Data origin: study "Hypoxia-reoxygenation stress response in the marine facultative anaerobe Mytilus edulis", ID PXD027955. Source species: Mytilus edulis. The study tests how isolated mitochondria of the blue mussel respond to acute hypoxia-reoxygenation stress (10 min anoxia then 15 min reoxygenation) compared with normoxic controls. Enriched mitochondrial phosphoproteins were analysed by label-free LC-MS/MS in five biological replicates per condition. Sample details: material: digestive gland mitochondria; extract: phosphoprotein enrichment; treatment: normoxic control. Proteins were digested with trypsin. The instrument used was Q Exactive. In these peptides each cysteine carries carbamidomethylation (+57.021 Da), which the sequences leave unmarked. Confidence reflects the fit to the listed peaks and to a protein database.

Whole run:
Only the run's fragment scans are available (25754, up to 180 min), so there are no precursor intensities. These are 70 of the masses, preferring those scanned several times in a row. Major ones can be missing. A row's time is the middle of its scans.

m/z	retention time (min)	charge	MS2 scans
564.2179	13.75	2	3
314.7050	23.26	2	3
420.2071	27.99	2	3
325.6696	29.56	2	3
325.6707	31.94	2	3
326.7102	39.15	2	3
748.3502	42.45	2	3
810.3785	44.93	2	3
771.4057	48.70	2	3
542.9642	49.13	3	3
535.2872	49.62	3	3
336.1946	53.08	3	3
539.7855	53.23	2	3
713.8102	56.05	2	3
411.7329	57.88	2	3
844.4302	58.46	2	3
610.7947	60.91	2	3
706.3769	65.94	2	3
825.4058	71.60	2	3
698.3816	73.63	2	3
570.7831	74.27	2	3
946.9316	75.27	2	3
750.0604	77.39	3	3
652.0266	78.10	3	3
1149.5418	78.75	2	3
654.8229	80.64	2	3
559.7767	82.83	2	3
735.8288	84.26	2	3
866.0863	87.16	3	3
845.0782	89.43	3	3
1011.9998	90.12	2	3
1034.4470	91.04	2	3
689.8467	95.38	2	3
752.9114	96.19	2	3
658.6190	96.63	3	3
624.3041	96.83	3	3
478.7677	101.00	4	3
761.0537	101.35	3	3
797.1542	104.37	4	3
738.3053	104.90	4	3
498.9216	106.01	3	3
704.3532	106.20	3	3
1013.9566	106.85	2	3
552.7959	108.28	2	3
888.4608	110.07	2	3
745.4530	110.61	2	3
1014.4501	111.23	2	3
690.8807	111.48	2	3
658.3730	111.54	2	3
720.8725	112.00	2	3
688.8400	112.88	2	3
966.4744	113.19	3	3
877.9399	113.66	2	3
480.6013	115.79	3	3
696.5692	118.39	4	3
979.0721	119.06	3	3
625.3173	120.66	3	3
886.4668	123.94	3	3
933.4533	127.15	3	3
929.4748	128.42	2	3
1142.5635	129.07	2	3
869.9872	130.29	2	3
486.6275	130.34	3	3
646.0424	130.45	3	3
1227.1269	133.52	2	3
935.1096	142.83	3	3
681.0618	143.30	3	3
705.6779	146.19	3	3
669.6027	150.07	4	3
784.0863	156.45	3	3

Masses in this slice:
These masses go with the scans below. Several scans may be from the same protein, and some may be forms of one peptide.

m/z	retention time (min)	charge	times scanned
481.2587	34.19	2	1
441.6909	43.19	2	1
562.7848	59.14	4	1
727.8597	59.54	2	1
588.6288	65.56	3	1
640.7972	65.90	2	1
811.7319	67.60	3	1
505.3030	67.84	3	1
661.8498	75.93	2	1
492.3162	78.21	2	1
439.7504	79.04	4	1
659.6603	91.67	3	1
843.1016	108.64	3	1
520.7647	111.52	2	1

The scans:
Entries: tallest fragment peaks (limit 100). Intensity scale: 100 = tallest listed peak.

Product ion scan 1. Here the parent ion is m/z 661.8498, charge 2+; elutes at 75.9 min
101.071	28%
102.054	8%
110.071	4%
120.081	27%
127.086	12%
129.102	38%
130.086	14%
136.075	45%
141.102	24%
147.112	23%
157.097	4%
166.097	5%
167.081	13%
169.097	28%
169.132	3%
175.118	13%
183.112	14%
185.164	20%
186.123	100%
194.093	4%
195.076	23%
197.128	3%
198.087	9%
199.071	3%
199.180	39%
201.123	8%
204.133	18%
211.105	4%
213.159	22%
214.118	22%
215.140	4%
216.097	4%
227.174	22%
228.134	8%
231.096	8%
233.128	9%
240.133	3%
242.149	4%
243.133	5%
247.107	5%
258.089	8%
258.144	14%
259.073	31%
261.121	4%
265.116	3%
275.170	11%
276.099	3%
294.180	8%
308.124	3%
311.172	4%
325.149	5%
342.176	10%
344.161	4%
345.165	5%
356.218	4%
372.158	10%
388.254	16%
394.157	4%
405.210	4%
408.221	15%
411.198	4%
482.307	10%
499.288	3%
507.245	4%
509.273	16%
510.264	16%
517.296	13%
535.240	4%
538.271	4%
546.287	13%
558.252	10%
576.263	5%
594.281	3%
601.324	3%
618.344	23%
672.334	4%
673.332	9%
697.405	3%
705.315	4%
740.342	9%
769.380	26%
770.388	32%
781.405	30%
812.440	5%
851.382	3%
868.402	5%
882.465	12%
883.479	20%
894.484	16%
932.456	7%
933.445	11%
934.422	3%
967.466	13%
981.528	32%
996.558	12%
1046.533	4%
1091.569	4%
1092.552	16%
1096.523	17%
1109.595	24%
Call: NVQSLYTELQK, 0.99
Ion assignments: 147.112 y1, 275.170 y2, 388.254 y3, 517.296 y4, 618.344 y5, 781.405 y6, 894.484 y7, 981.528 y8, 214.118 b2, 342.176 b3, 129.102 y1-H2O, 130.086 y1-NH3, 258.144 y2-NH3, 499.288 y4-H2O, 1091.569 y9-H2O, 1092.552 y9-NH3, 546.287 y9-H2O²⁺, 325.149 b3-NH3, 411.198 b4-H2O, 186.123 a2, 394.157 internal YTE, 507.245 internal LYTE, 101.071 Imm-Q, 102.054 Imm-E, 136.075 Imm-Y

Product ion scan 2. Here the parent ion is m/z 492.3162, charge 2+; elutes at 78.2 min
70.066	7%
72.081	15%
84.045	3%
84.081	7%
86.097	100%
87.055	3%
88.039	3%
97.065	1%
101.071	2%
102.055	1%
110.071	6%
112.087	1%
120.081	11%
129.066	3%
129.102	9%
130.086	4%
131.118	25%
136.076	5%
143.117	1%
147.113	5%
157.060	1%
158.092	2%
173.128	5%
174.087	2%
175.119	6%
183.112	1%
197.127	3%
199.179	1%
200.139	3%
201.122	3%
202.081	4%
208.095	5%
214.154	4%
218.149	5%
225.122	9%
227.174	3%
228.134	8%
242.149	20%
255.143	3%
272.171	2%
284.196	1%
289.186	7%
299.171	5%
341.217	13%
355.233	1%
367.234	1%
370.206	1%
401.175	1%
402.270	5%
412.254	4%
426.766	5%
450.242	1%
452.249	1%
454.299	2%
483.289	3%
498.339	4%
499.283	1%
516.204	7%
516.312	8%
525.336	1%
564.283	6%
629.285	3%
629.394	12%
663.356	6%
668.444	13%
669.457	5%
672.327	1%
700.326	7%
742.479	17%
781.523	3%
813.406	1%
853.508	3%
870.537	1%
Call: LQIINLAAK, 0.99
Ion assignments: 147.113 y1, 218.149 y2, 289.186 y3, 402.270 y4, 516.312 y5, 629.394 y6, 742.479 y7, 870.537 y8, 242.149 b2, 355.233 b3, 129.102 y1-H2O, 130.086 y1-NH3, 200.139 y2-H2O, 201.122 y2-NH3, 499.283 y5-NH3, 853.508 y8-NH3, 225.122 b2-NH3, 214.154 a2, 199.179 internal II-CO, 227.174 internal II, 228.134 internal IN, 299.171 internal NLA, 341.217 internal IIN, 370.206 internal NLAA, 412.254 internal INLA, 454.299 internal IINL, 84.045 Imm-Q-NH3, 84.081 Imm-K-NH3, 86.097 Imm-L/I, 87.055 Imm-N, 101.071 Imm-Q

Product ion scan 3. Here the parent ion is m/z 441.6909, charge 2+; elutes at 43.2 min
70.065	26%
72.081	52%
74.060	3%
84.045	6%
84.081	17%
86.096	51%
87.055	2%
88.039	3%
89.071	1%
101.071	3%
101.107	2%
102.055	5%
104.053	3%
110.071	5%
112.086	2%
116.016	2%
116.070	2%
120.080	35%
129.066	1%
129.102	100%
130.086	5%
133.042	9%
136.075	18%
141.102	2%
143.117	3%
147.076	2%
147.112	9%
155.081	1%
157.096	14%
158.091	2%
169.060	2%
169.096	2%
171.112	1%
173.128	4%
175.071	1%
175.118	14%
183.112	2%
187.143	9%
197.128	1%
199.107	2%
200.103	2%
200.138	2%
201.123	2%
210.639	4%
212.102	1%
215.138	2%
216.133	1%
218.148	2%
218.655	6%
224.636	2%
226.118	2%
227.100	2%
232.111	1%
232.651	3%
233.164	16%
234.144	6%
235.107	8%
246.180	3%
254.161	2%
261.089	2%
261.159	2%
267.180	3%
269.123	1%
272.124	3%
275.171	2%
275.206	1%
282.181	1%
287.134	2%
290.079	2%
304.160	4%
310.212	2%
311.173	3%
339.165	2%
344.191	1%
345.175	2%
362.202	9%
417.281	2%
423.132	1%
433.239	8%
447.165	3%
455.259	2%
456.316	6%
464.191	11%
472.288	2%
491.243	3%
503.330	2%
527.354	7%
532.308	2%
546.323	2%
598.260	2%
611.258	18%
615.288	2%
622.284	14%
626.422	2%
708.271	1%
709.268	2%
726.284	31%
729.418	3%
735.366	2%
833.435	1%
Call: GVDFCER, 0.95
Ion assignments: 175.118 y1, 304.160 y2, 464.191 y3, 611.258 y4, 726.284 y5, 157.096 b2, 272.124 b3, 158.091 y1-NH3, 287.134 y2-NH3, 447.165 y3-NH3, 129.102 a2, 290.079 internal CE, 423.132 internal DFC, 72.081 Imm-V, 84.045 Imm-E-H2O, 88.039 Imm-D, 102.055 Imm-E, 112.086 Imm-R-NH3, 120.080 Imm-F, 133.042 Imm-C(cam)

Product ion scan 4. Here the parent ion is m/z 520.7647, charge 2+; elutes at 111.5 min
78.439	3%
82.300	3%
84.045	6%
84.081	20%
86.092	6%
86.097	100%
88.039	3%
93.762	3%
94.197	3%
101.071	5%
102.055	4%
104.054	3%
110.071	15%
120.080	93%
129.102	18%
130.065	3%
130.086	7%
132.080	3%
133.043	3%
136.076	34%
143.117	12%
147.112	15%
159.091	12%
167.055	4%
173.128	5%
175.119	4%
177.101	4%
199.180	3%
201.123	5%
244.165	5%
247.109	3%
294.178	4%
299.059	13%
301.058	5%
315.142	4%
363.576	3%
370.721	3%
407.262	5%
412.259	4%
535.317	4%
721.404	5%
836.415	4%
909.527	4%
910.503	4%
Call: FGDWQLFK, 0.99
Ion assignments: 147.112 y1, 294.178 y2, 407.262 y3, 535.317 y4, 721.404 y5, 836.415 y6, 129.102 y1-H2O, 130.086 y1-NH3, 177.101 a2, 315.142 internal WQ, 84.045 Imm-Q-NH3, 84.081 Imm-K-NH3, 86.097 Imm-L/I, 88.039 Imm-D, 101.071 Imm-Q, 120.080 Imm-F, 159.091 Imm-W

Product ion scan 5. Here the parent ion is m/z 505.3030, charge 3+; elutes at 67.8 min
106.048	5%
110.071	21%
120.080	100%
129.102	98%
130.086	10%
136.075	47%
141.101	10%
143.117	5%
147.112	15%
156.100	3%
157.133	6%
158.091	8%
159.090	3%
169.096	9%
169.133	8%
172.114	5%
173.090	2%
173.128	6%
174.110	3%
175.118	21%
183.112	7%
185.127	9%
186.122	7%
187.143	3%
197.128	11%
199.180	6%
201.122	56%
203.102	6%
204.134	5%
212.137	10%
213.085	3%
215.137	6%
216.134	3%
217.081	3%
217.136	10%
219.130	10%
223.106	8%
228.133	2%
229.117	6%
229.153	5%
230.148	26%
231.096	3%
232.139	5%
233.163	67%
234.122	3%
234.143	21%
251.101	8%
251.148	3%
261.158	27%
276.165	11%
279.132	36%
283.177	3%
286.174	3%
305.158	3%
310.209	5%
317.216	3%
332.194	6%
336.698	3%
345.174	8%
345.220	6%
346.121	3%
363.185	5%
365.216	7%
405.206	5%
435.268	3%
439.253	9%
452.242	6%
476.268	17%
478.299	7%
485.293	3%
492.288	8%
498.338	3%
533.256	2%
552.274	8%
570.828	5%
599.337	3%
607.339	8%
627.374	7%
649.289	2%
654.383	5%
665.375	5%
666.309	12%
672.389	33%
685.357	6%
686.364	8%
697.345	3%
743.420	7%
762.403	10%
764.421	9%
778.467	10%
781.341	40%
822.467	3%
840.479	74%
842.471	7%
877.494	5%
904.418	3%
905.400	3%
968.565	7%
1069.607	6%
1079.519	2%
Call: IFLATKPAPVLESK, 0.99
Ion assignments: 147.112 y1, 234.143 y2, 363.185 y3, 476.268 y4, 672.389 y6, 336.698 y6²⁺, 743.420 y7, 840.479 y8, 968.565 y9, 570.828 y11²⁺, 627.374 y12²⁺, 261.158 b2, 129.102 y1-H2O, 130.086 y1-NH3, 216.134 y2-H2O, 345.174 y3-H2O, 173.090 y3-H2O²⁺, 654.383 y6-H2O, 822.467 y8-H2O, 233.163 a2, 286.174 internal LAT, 310.209 internal PVL, 332.194 internal FLA, 365.216 internal PAPV, 439.253 internal PVLE, 478.299 internal PAPVL, 607.339 internal PAPVLE, 120.080 Imm-F

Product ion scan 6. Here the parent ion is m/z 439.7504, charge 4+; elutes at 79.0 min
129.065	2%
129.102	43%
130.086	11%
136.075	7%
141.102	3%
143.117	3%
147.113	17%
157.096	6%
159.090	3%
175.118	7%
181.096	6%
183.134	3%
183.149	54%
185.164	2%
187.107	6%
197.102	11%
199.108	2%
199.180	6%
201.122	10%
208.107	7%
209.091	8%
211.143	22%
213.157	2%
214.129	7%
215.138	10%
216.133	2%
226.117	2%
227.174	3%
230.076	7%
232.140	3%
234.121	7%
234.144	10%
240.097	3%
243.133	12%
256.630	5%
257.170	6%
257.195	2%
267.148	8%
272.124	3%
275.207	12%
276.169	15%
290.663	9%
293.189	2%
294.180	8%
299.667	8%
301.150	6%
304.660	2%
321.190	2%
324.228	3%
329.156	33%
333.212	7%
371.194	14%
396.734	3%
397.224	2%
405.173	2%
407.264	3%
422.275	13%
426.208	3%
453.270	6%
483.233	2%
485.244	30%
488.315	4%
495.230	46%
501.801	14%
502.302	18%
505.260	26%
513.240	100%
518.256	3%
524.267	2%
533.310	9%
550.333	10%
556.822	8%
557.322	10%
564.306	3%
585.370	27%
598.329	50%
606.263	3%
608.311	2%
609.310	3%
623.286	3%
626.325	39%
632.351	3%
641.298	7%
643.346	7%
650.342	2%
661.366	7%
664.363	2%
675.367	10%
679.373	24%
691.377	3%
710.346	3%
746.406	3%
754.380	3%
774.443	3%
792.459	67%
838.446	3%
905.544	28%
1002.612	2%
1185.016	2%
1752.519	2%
Call: GRDPSIQPILEQFKK, 0.99
Ion assignments: 147.113 y1, 275.207 y2, 422.275 y3, 550.333 y4, 679.373 y5, 792.459 y6, 396.734 y6²⁺, 905.544 y7, 453.270 y7²⁺, 501.801 y8²⁺, 214.129 b2, 329.156 b3, 426.208 b4, 513.240 b5, 626.325 b6, 754.380 b7, 129.102 y1-H2O, 130.086 y1-NH3, 257.195 y2-H2O, 533.310 y4-NH3, 661.366 y5-H2O, 774.443 y6-H2O, 556.822 y9-H2O²⁺, 557.322 y9-NH3²⁺, 197.102 b2-NH3, 495.230 b5-H2O, 608.311 b6-H2O, 304.660 b6-H2O²⁺, 485.244 a5, 598.329 a6, 183.149 internal PI-CO, 199.180 internal IL-CO, 201.122 internal SI, 211.143 internal PI, 215.138 internal LE-CO, 226.117 internal QP, 227.174 internal IL, 243.133 internal LE, 276.169 internal FK, 324.228 internal PIL, 371.194 internal LEQ, 405.173 internal EQF, 518.256 internal LEQF, 502.302 y8²⁺ M+1

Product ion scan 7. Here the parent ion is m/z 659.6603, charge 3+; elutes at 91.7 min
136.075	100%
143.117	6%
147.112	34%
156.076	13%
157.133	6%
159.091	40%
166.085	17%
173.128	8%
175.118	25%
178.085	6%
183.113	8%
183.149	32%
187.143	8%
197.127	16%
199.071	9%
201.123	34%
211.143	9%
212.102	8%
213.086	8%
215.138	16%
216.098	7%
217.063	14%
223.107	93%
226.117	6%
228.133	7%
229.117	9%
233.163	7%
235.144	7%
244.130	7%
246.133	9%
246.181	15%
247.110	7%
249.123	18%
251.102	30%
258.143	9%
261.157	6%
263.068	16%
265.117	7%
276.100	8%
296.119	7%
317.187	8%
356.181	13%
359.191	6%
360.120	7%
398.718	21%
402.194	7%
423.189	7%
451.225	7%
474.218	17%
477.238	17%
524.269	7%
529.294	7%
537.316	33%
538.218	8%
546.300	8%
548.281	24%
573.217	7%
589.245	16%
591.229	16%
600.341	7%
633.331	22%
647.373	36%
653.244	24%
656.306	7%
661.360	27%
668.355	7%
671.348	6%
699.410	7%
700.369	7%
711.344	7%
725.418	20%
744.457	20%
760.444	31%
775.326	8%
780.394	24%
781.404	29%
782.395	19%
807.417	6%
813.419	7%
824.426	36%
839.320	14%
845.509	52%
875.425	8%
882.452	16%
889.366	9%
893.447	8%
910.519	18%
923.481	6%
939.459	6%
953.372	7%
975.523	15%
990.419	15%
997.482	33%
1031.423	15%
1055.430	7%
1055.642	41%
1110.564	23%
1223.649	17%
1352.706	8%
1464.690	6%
Call: SYVM(ox)QELLDTEKDYVK, 0.90
Ion assignments: 147.112 y1, 246.181 y2, 524.269 y4, 781.404 y6, 882.452 y7, 997.482 y8, 1110.564 y9, 1223.649 y10, 251.102 b2, 223.107 a2, 359.191 internal TEK, 474.218 internal DTEK, 136.075 Imm-Y

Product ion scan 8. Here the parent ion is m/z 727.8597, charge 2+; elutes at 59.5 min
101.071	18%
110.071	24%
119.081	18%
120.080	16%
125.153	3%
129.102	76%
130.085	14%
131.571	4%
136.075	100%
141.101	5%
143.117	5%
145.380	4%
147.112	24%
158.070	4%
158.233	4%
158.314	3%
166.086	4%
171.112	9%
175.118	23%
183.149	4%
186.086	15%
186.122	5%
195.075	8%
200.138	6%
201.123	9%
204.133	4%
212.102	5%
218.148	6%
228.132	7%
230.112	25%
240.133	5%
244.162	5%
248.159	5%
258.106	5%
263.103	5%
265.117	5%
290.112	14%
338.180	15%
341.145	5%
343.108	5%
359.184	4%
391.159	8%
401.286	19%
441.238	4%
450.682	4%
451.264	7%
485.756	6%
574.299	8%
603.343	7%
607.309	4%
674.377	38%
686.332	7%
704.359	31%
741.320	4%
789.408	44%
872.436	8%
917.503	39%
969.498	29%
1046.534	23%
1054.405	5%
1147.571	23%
Call: GSYTEKDASDLIR, 0.99
Ion assignments: 175.118 y1, 401.286 y3, 603.343 y5, 674.377 y6, 789.408 y7, 917.503 y8, 1046.534 y9, 574.299 y10²⁺, 290.112 b3-H2O, 391.159 b4-H2O, 136.075 Imm-Y

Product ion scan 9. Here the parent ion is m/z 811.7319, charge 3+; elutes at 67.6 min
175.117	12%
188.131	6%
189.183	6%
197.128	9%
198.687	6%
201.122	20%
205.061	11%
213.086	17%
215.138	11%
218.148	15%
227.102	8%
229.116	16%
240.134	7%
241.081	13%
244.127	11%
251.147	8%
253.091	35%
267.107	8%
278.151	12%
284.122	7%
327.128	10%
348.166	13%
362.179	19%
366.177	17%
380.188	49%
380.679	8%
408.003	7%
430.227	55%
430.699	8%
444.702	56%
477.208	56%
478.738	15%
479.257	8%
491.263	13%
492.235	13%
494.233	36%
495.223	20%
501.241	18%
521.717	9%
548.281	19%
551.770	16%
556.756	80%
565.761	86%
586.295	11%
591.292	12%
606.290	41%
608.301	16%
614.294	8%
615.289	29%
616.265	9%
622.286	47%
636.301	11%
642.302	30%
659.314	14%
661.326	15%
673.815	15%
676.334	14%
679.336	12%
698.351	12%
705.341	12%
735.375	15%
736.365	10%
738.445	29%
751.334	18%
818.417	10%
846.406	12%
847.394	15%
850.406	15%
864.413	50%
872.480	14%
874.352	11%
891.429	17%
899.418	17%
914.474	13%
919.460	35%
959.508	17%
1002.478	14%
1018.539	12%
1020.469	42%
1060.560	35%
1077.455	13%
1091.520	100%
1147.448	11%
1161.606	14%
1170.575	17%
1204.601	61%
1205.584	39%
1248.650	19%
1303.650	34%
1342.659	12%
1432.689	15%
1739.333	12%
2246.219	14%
Call: ELHDLAGQHEVIAENTQGNVMK, 0.99
Ion assignments: 278.151 y2, 491.263 y4, 548.281 y5, 676.334 y6, 891.429 y8, 1020.469 y9, 1091.520 y10, 1204.601 y11, 1303.650 y12, 1432.689 y13, 380.188 b3, 495.223 b4, 608.301 b5, 679.336 b6, 736.365 b7, 864.413 b8, 501.241 b9²⁺, 565.761 b10²⁺, 615.289 b11²⁺, 1342.659 b12, 659.314 y6-NH3, 380.679 y7-NH3²⁺, 1002.478 y9-H2O, 362.179 b3-H2O, 477.208 b4-H2O, 661.326 b6-H2O, 846.406 b8-H2O, 847.394 b8-NH3, 492.235 b9-H2O²⁺, 556.756 b10-H2O²⁺, 606.290 b11-H2O²⁺, 698.351 b13-H2O²⁺, 215.138 a2, 201.122 internal DL-CO, 229.116 internal DL, 251.147 internal LH, 253.091 internal HD, 267.107 internal HE, 366.177 internal LHD, 479.257 internal LHDL, 494.233 internal QHEV

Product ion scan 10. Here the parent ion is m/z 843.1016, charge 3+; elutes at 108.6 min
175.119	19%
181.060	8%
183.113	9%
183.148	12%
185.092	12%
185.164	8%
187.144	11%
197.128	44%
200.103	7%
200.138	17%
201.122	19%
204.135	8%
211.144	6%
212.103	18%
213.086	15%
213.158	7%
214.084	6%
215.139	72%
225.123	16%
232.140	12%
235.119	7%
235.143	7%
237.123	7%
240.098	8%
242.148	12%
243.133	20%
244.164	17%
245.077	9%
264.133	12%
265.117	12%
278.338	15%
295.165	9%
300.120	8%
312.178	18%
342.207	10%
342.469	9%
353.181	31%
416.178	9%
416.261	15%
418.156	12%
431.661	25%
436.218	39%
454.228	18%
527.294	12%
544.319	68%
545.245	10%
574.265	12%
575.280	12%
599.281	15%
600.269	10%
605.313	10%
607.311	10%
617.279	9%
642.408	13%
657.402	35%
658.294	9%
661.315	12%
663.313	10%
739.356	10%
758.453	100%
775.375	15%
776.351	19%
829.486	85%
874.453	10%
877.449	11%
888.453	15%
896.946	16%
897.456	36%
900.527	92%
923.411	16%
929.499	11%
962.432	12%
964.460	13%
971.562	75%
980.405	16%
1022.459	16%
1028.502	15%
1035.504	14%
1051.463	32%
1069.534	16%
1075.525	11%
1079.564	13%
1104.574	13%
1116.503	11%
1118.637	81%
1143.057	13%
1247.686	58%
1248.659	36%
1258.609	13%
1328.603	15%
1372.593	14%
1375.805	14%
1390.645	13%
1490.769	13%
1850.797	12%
Call: ELQTYVTSNDKEFAAATIQAIGR isolated at M+1, 0.75 / ELQTYVTSN(deam)DKEFAAATIQAIGR, 0.20
Either deamidation, or the instrument picked a heavier isotope.
Ion assignments, taking the likeliest candidate: 175.119 y1, 232.140 y2, 416.261 y4, 544.319 y5, 657.402 y6, 758.453 y7, 829.486 y8, 900.527 y9, 971.562 y10, 1118.637 y11, 1247.686 y12, 243.133 b2, 527.294 y5-NH3, 888.453 y17-NH3²⁺, 1069.534 y20-H2O²⁺, 225.123 b2-H2O, 353.181 b3-H2O, 454.228 b4-H2O, 1390.645 b12-H2O, 215.139 a2, 183.113 internal VT-H2O, 200.103 internal QA, 201.122 internal VT, 237.123 internal TY-CO, 242.148 internal LQ, 265.117 internal TY, 418.156 internal TSND

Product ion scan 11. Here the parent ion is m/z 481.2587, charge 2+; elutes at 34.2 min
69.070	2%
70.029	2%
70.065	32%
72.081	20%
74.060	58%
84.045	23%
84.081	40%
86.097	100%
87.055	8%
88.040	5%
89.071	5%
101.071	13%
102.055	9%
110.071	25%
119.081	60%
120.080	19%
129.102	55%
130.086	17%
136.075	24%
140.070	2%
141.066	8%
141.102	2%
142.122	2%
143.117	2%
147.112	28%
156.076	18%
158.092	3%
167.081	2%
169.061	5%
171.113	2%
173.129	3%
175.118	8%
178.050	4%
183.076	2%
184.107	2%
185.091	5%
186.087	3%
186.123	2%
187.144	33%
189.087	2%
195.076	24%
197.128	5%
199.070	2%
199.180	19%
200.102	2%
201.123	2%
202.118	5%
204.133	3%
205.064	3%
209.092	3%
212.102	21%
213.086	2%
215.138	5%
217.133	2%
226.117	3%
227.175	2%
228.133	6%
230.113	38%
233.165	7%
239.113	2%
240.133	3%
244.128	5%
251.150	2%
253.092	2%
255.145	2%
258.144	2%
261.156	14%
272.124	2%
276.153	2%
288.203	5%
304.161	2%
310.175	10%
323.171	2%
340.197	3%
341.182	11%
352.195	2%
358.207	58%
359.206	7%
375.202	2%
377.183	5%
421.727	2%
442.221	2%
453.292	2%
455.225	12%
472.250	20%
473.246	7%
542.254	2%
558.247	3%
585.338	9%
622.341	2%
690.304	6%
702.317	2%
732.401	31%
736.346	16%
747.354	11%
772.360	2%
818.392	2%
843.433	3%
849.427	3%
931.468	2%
Call: TQFINPNK, 0.99
Ion assignments: 147.112 y1, 261.156 y2, 358.207 y3, 472.250 y4, 585.338 y5, 732.401 y6, 230.113 b2, 377.183 b3, 129.102 y1-H2O, 130.086 y1-NH3, 244.128 y2-NH3, 340.197 y3-H2O, 341.182 y3-NH3, 455.225 y4-NH3, 843.433 y7-NH3, 212.102 b2-H2O, 213.086 b2-NH3, 74.060 a1, 202.118 a2, 228.133 internal IN, 375.202 internal FIN, 70.065 Imm-P, 84.045 Imm-Q-NH3, 84.081 Imm-K-NH3, 86.097 Imm-L/I, 87.055 Imm-N, 101.071 Imm-Q, 120.080 Imm-F

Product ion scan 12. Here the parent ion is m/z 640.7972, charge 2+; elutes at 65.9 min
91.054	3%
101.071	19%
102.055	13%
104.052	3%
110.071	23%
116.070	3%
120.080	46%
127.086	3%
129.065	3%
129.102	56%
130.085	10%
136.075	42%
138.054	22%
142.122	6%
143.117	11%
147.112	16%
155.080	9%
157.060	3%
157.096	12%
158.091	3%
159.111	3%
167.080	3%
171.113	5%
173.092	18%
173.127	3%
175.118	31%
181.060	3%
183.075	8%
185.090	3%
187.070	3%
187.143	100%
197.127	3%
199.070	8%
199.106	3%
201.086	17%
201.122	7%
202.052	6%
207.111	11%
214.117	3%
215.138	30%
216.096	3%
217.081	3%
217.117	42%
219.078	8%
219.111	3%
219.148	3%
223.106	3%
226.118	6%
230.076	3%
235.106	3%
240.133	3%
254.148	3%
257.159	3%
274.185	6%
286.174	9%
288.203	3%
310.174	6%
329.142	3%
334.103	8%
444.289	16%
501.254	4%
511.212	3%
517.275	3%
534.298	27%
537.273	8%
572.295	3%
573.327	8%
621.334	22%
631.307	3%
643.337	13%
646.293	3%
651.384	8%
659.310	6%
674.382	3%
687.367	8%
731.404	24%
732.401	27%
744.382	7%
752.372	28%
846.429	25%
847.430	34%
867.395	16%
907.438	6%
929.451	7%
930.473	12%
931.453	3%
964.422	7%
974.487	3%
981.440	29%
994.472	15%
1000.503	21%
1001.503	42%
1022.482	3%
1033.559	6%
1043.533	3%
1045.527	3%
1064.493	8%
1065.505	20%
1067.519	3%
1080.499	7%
Call: EAVNDMSPYVR, 0.99
Ion assignments: 175.118 y1, 274.185 y2, 534.298 y4, 621.334 y5, 752.372 y6, 867.395 y7, 981.440 y8, 1080.499 y9, 201.086 b2, 158.091 y1-NH3, 257.159 y2-NH3, 517.275 y4-NH3, 964.422 y8-NH3, 183.075 b2-H2O, 511.212 b5-H2O, 102.055 a1, 173.092 a2, 329.142 internal VND, 334.103 internal DMS, 104.052 Imm-M, 136.075 Imm-Y

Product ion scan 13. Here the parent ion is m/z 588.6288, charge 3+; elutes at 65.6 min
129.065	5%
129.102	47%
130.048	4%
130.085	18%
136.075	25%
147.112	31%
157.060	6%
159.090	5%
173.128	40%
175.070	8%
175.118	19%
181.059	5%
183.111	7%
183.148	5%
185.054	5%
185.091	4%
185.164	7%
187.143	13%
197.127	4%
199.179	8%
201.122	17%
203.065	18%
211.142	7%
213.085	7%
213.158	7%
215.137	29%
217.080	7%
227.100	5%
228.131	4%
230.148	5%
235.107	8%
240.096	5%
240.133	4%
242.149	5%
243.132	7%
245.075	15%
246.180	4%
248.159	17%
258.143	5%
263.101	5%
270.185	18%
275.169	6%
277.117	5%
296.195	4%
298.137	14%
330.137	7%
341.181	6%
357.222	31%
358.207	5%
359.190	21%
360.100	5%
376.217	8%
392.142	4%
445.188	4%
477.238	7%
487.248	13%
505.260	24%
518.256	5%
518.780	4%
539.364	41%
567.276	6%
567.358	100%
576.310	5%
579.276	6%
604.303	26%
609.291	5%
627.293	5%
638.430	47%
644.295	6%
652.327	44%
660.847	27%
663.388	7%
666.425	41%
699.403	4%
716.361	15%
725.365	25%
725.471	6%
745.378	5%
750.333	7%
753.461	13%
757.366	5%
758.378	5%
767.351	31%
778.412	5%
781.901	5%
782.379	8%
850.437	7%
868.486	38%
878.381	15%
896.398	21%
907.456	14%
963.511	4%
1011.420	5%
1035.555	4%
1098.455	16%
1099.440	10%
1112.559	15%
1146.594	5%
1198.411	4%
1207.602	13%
Call: TVRPLVSDEDFEQTK, 0.99
Ion assignments: 147.112 y1, 248.159 y2, 376.217 y3, 505.260 y4, 652.327 y5, 767.351 y6, 896.398 y7, 1011.420 y8, 1098.455 y9, 782.379 y13²⁺, 201.122 b2, 357.222 b3, 567.358 b5, 666.425 b6, 753.461 b7, 868.486 b8, 1112.559 b10, 129.102 y1-H2O, 130.085 y1-NH3, 230.148 y2-H2O, 358.207 y3-H2O, 359.190 y3-NH3, 487.248 y4-H2O, 750.333 y6-NH3, 878.381 y7-H2O, 183.111 b2-H2O, 173.128 a2, 539.364 a5, 638.430 a6, 175.070 internal SD-CO, 183.148 internal PL-CO, 185.054 internal SD-H2O, 185.164 internal LV-CO, 203.065 internal SD, 211.142 internal PL, 213.158 internal LV, 217.080 internal DE-CO, 235.107 internal DF-CO, 245.075 internal DE, 263.101 internal DF, 277.117 internal FE, 360.100 internal DED, 392.142 internal EDF

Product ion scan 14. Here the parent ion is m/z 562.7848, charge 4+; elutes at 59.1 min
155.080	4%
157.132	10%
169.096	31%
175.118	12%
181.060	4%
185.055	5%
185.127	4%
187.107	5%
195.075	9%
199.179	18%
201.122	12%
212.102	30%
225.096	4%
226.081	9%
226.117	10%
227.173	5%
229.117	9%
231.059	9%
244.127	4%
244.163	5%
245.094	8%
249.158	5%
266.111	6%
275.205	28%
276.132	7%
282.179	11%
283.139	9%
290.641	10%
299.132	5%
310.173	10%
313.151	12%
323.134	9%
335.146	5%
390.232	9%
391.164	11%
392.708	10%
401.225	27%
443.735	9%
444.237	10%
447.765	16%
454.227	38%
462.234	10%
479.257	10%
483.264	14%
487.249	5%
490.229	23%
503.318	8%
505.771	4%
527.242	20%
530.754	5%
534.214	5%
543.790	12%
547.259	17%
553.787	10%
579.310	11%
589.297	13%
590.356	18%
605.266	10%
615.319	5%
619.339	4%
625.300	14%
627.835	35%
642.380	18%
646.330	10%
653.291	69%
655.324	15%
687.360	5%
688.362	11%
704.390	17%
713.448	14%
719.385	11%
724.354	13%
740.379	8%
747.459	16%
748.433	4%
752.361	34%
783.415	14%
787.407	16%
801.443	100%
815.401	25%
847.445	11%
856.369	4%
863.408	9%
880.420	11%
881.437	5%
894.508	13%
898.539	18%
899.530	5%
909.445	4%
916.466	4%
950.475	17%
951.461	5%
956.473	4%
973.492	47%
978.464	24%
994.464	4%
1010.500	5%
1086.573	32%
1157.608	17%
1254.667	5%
Call: M(ox)KDVYVQNPALGDPNSLDKK, 0.99
Ion assignments: 275.205 y2, 390.232 y3, 503.318 y4, 590.356 y5, 704.390 y6, 801.443 y7, 401.225 y7²⁺, 916.466 y8, 973.492 y9, 487.249 y9²⁺, 1086.573 y10, 543.790 y10²⁺, 1157.608 y11, 579.310 y11²⁺, 1254.667 y12, 627.835 y12²⁺, 276.132 b2, 391.164 b3, 490.229 b4, 653.291 b5, 752.361 b6, 880.420 b7, 994.464 b8, 724.354 b13²⁺, 187.107 y3-NH3²⁺, 687.360 y6-NH3, 392.708 y7-NH3²⁺, 956.473 y9-NH3, 740.379 y14-NH3²⁺, 589.297 b5-CH4SO, 688.362 b6-CH4SO, 978.464 b18-H2O²⁺, 462.234 a4, 625.300 a5, 157.132 internal AL-CO, 169.096 internal PA, 185.127 internal AL, 201.122 internal SL, 212.102 internal NP, 229.117 internal LD, 244.127 internal KD, 282.179 internal PAL, 283.139 internal NPA, 299.132 internal PNS, 454.227 internal PALGD, 527.242 internal PNSLD

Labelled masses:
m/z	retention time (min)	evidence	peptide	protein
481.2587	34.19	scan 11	TQFINPNK	AP-3 complex subunit beta (A0A8S3V666)
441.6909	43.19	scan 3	GVDFCER	FNBP1 (A0A8S3R946)
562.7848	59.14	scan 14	M(ox)KDVYVQNPALGDPNSLDKK	FNBP1 (A0A8S3R946)
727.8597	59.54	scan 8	GSYTEKDASDLIR	CAMK1 (A0A8S3VBA8)
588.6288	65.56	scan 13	TVRPLVSDEDFEQTK	NADH dehydrogenase [ubiquinone] iron-sulfur protein 4, mitochondrial (A0A8S3Q3B8)
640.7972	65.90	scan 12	EAVNDMSPYVR	AP-3 complex subunit beta (A0A8S3V666)
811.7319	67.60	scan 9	ELHDLAGQHEVIAENTQGNVMK	FNBP1 (A0A8S3R946)
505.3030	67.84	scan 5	IFLATKPAPVLESK	AP-3 complex subunit beta (A0A8S3V666)
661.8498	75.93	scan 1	NVQSLYTELQK	ASZ1 (A0A8S3VJH8)
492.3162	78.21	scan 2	LQIINLAAK	AP-3 complex subunit beta (A0A8S3V666)
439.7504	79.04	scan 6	GRDPSIQPILEQFKK	PrlC (A0A8S3SVN8)
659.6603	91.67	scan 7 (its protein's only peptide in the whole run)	SYVM(ox)QELLDTEKDYVK	TRIO (A0A8S3QWA5) (rests on one peptide)
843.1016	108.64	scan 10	ELQTYVTSNDKEFAAATIQAIGR isolated at M+1 (uncertain)	AP-3 complex subunit beta (A0A8S3V666)
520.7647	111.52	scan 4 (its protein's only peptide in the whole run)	FGDWQLFK	KIDINS220 (A0A8S3T5S5) (rests on one peptide)

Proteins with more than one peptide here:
- Scans 2, 5, 10, 11 and 12: 5 peptides of AP-3 complex subunit beta (MEDL_63553, A0A8S3V666). These scans cover residues 89-99, 186-193, 341-363, 467-475 and 530-543 of its 1014 residues.
- Scans 3, 9 and 14: 3 peptides of FNBP1 (MEDL_18823, A0A8S3R946). These scans cover residues 21-27, 78-99 and 381-400 of its 572 residues.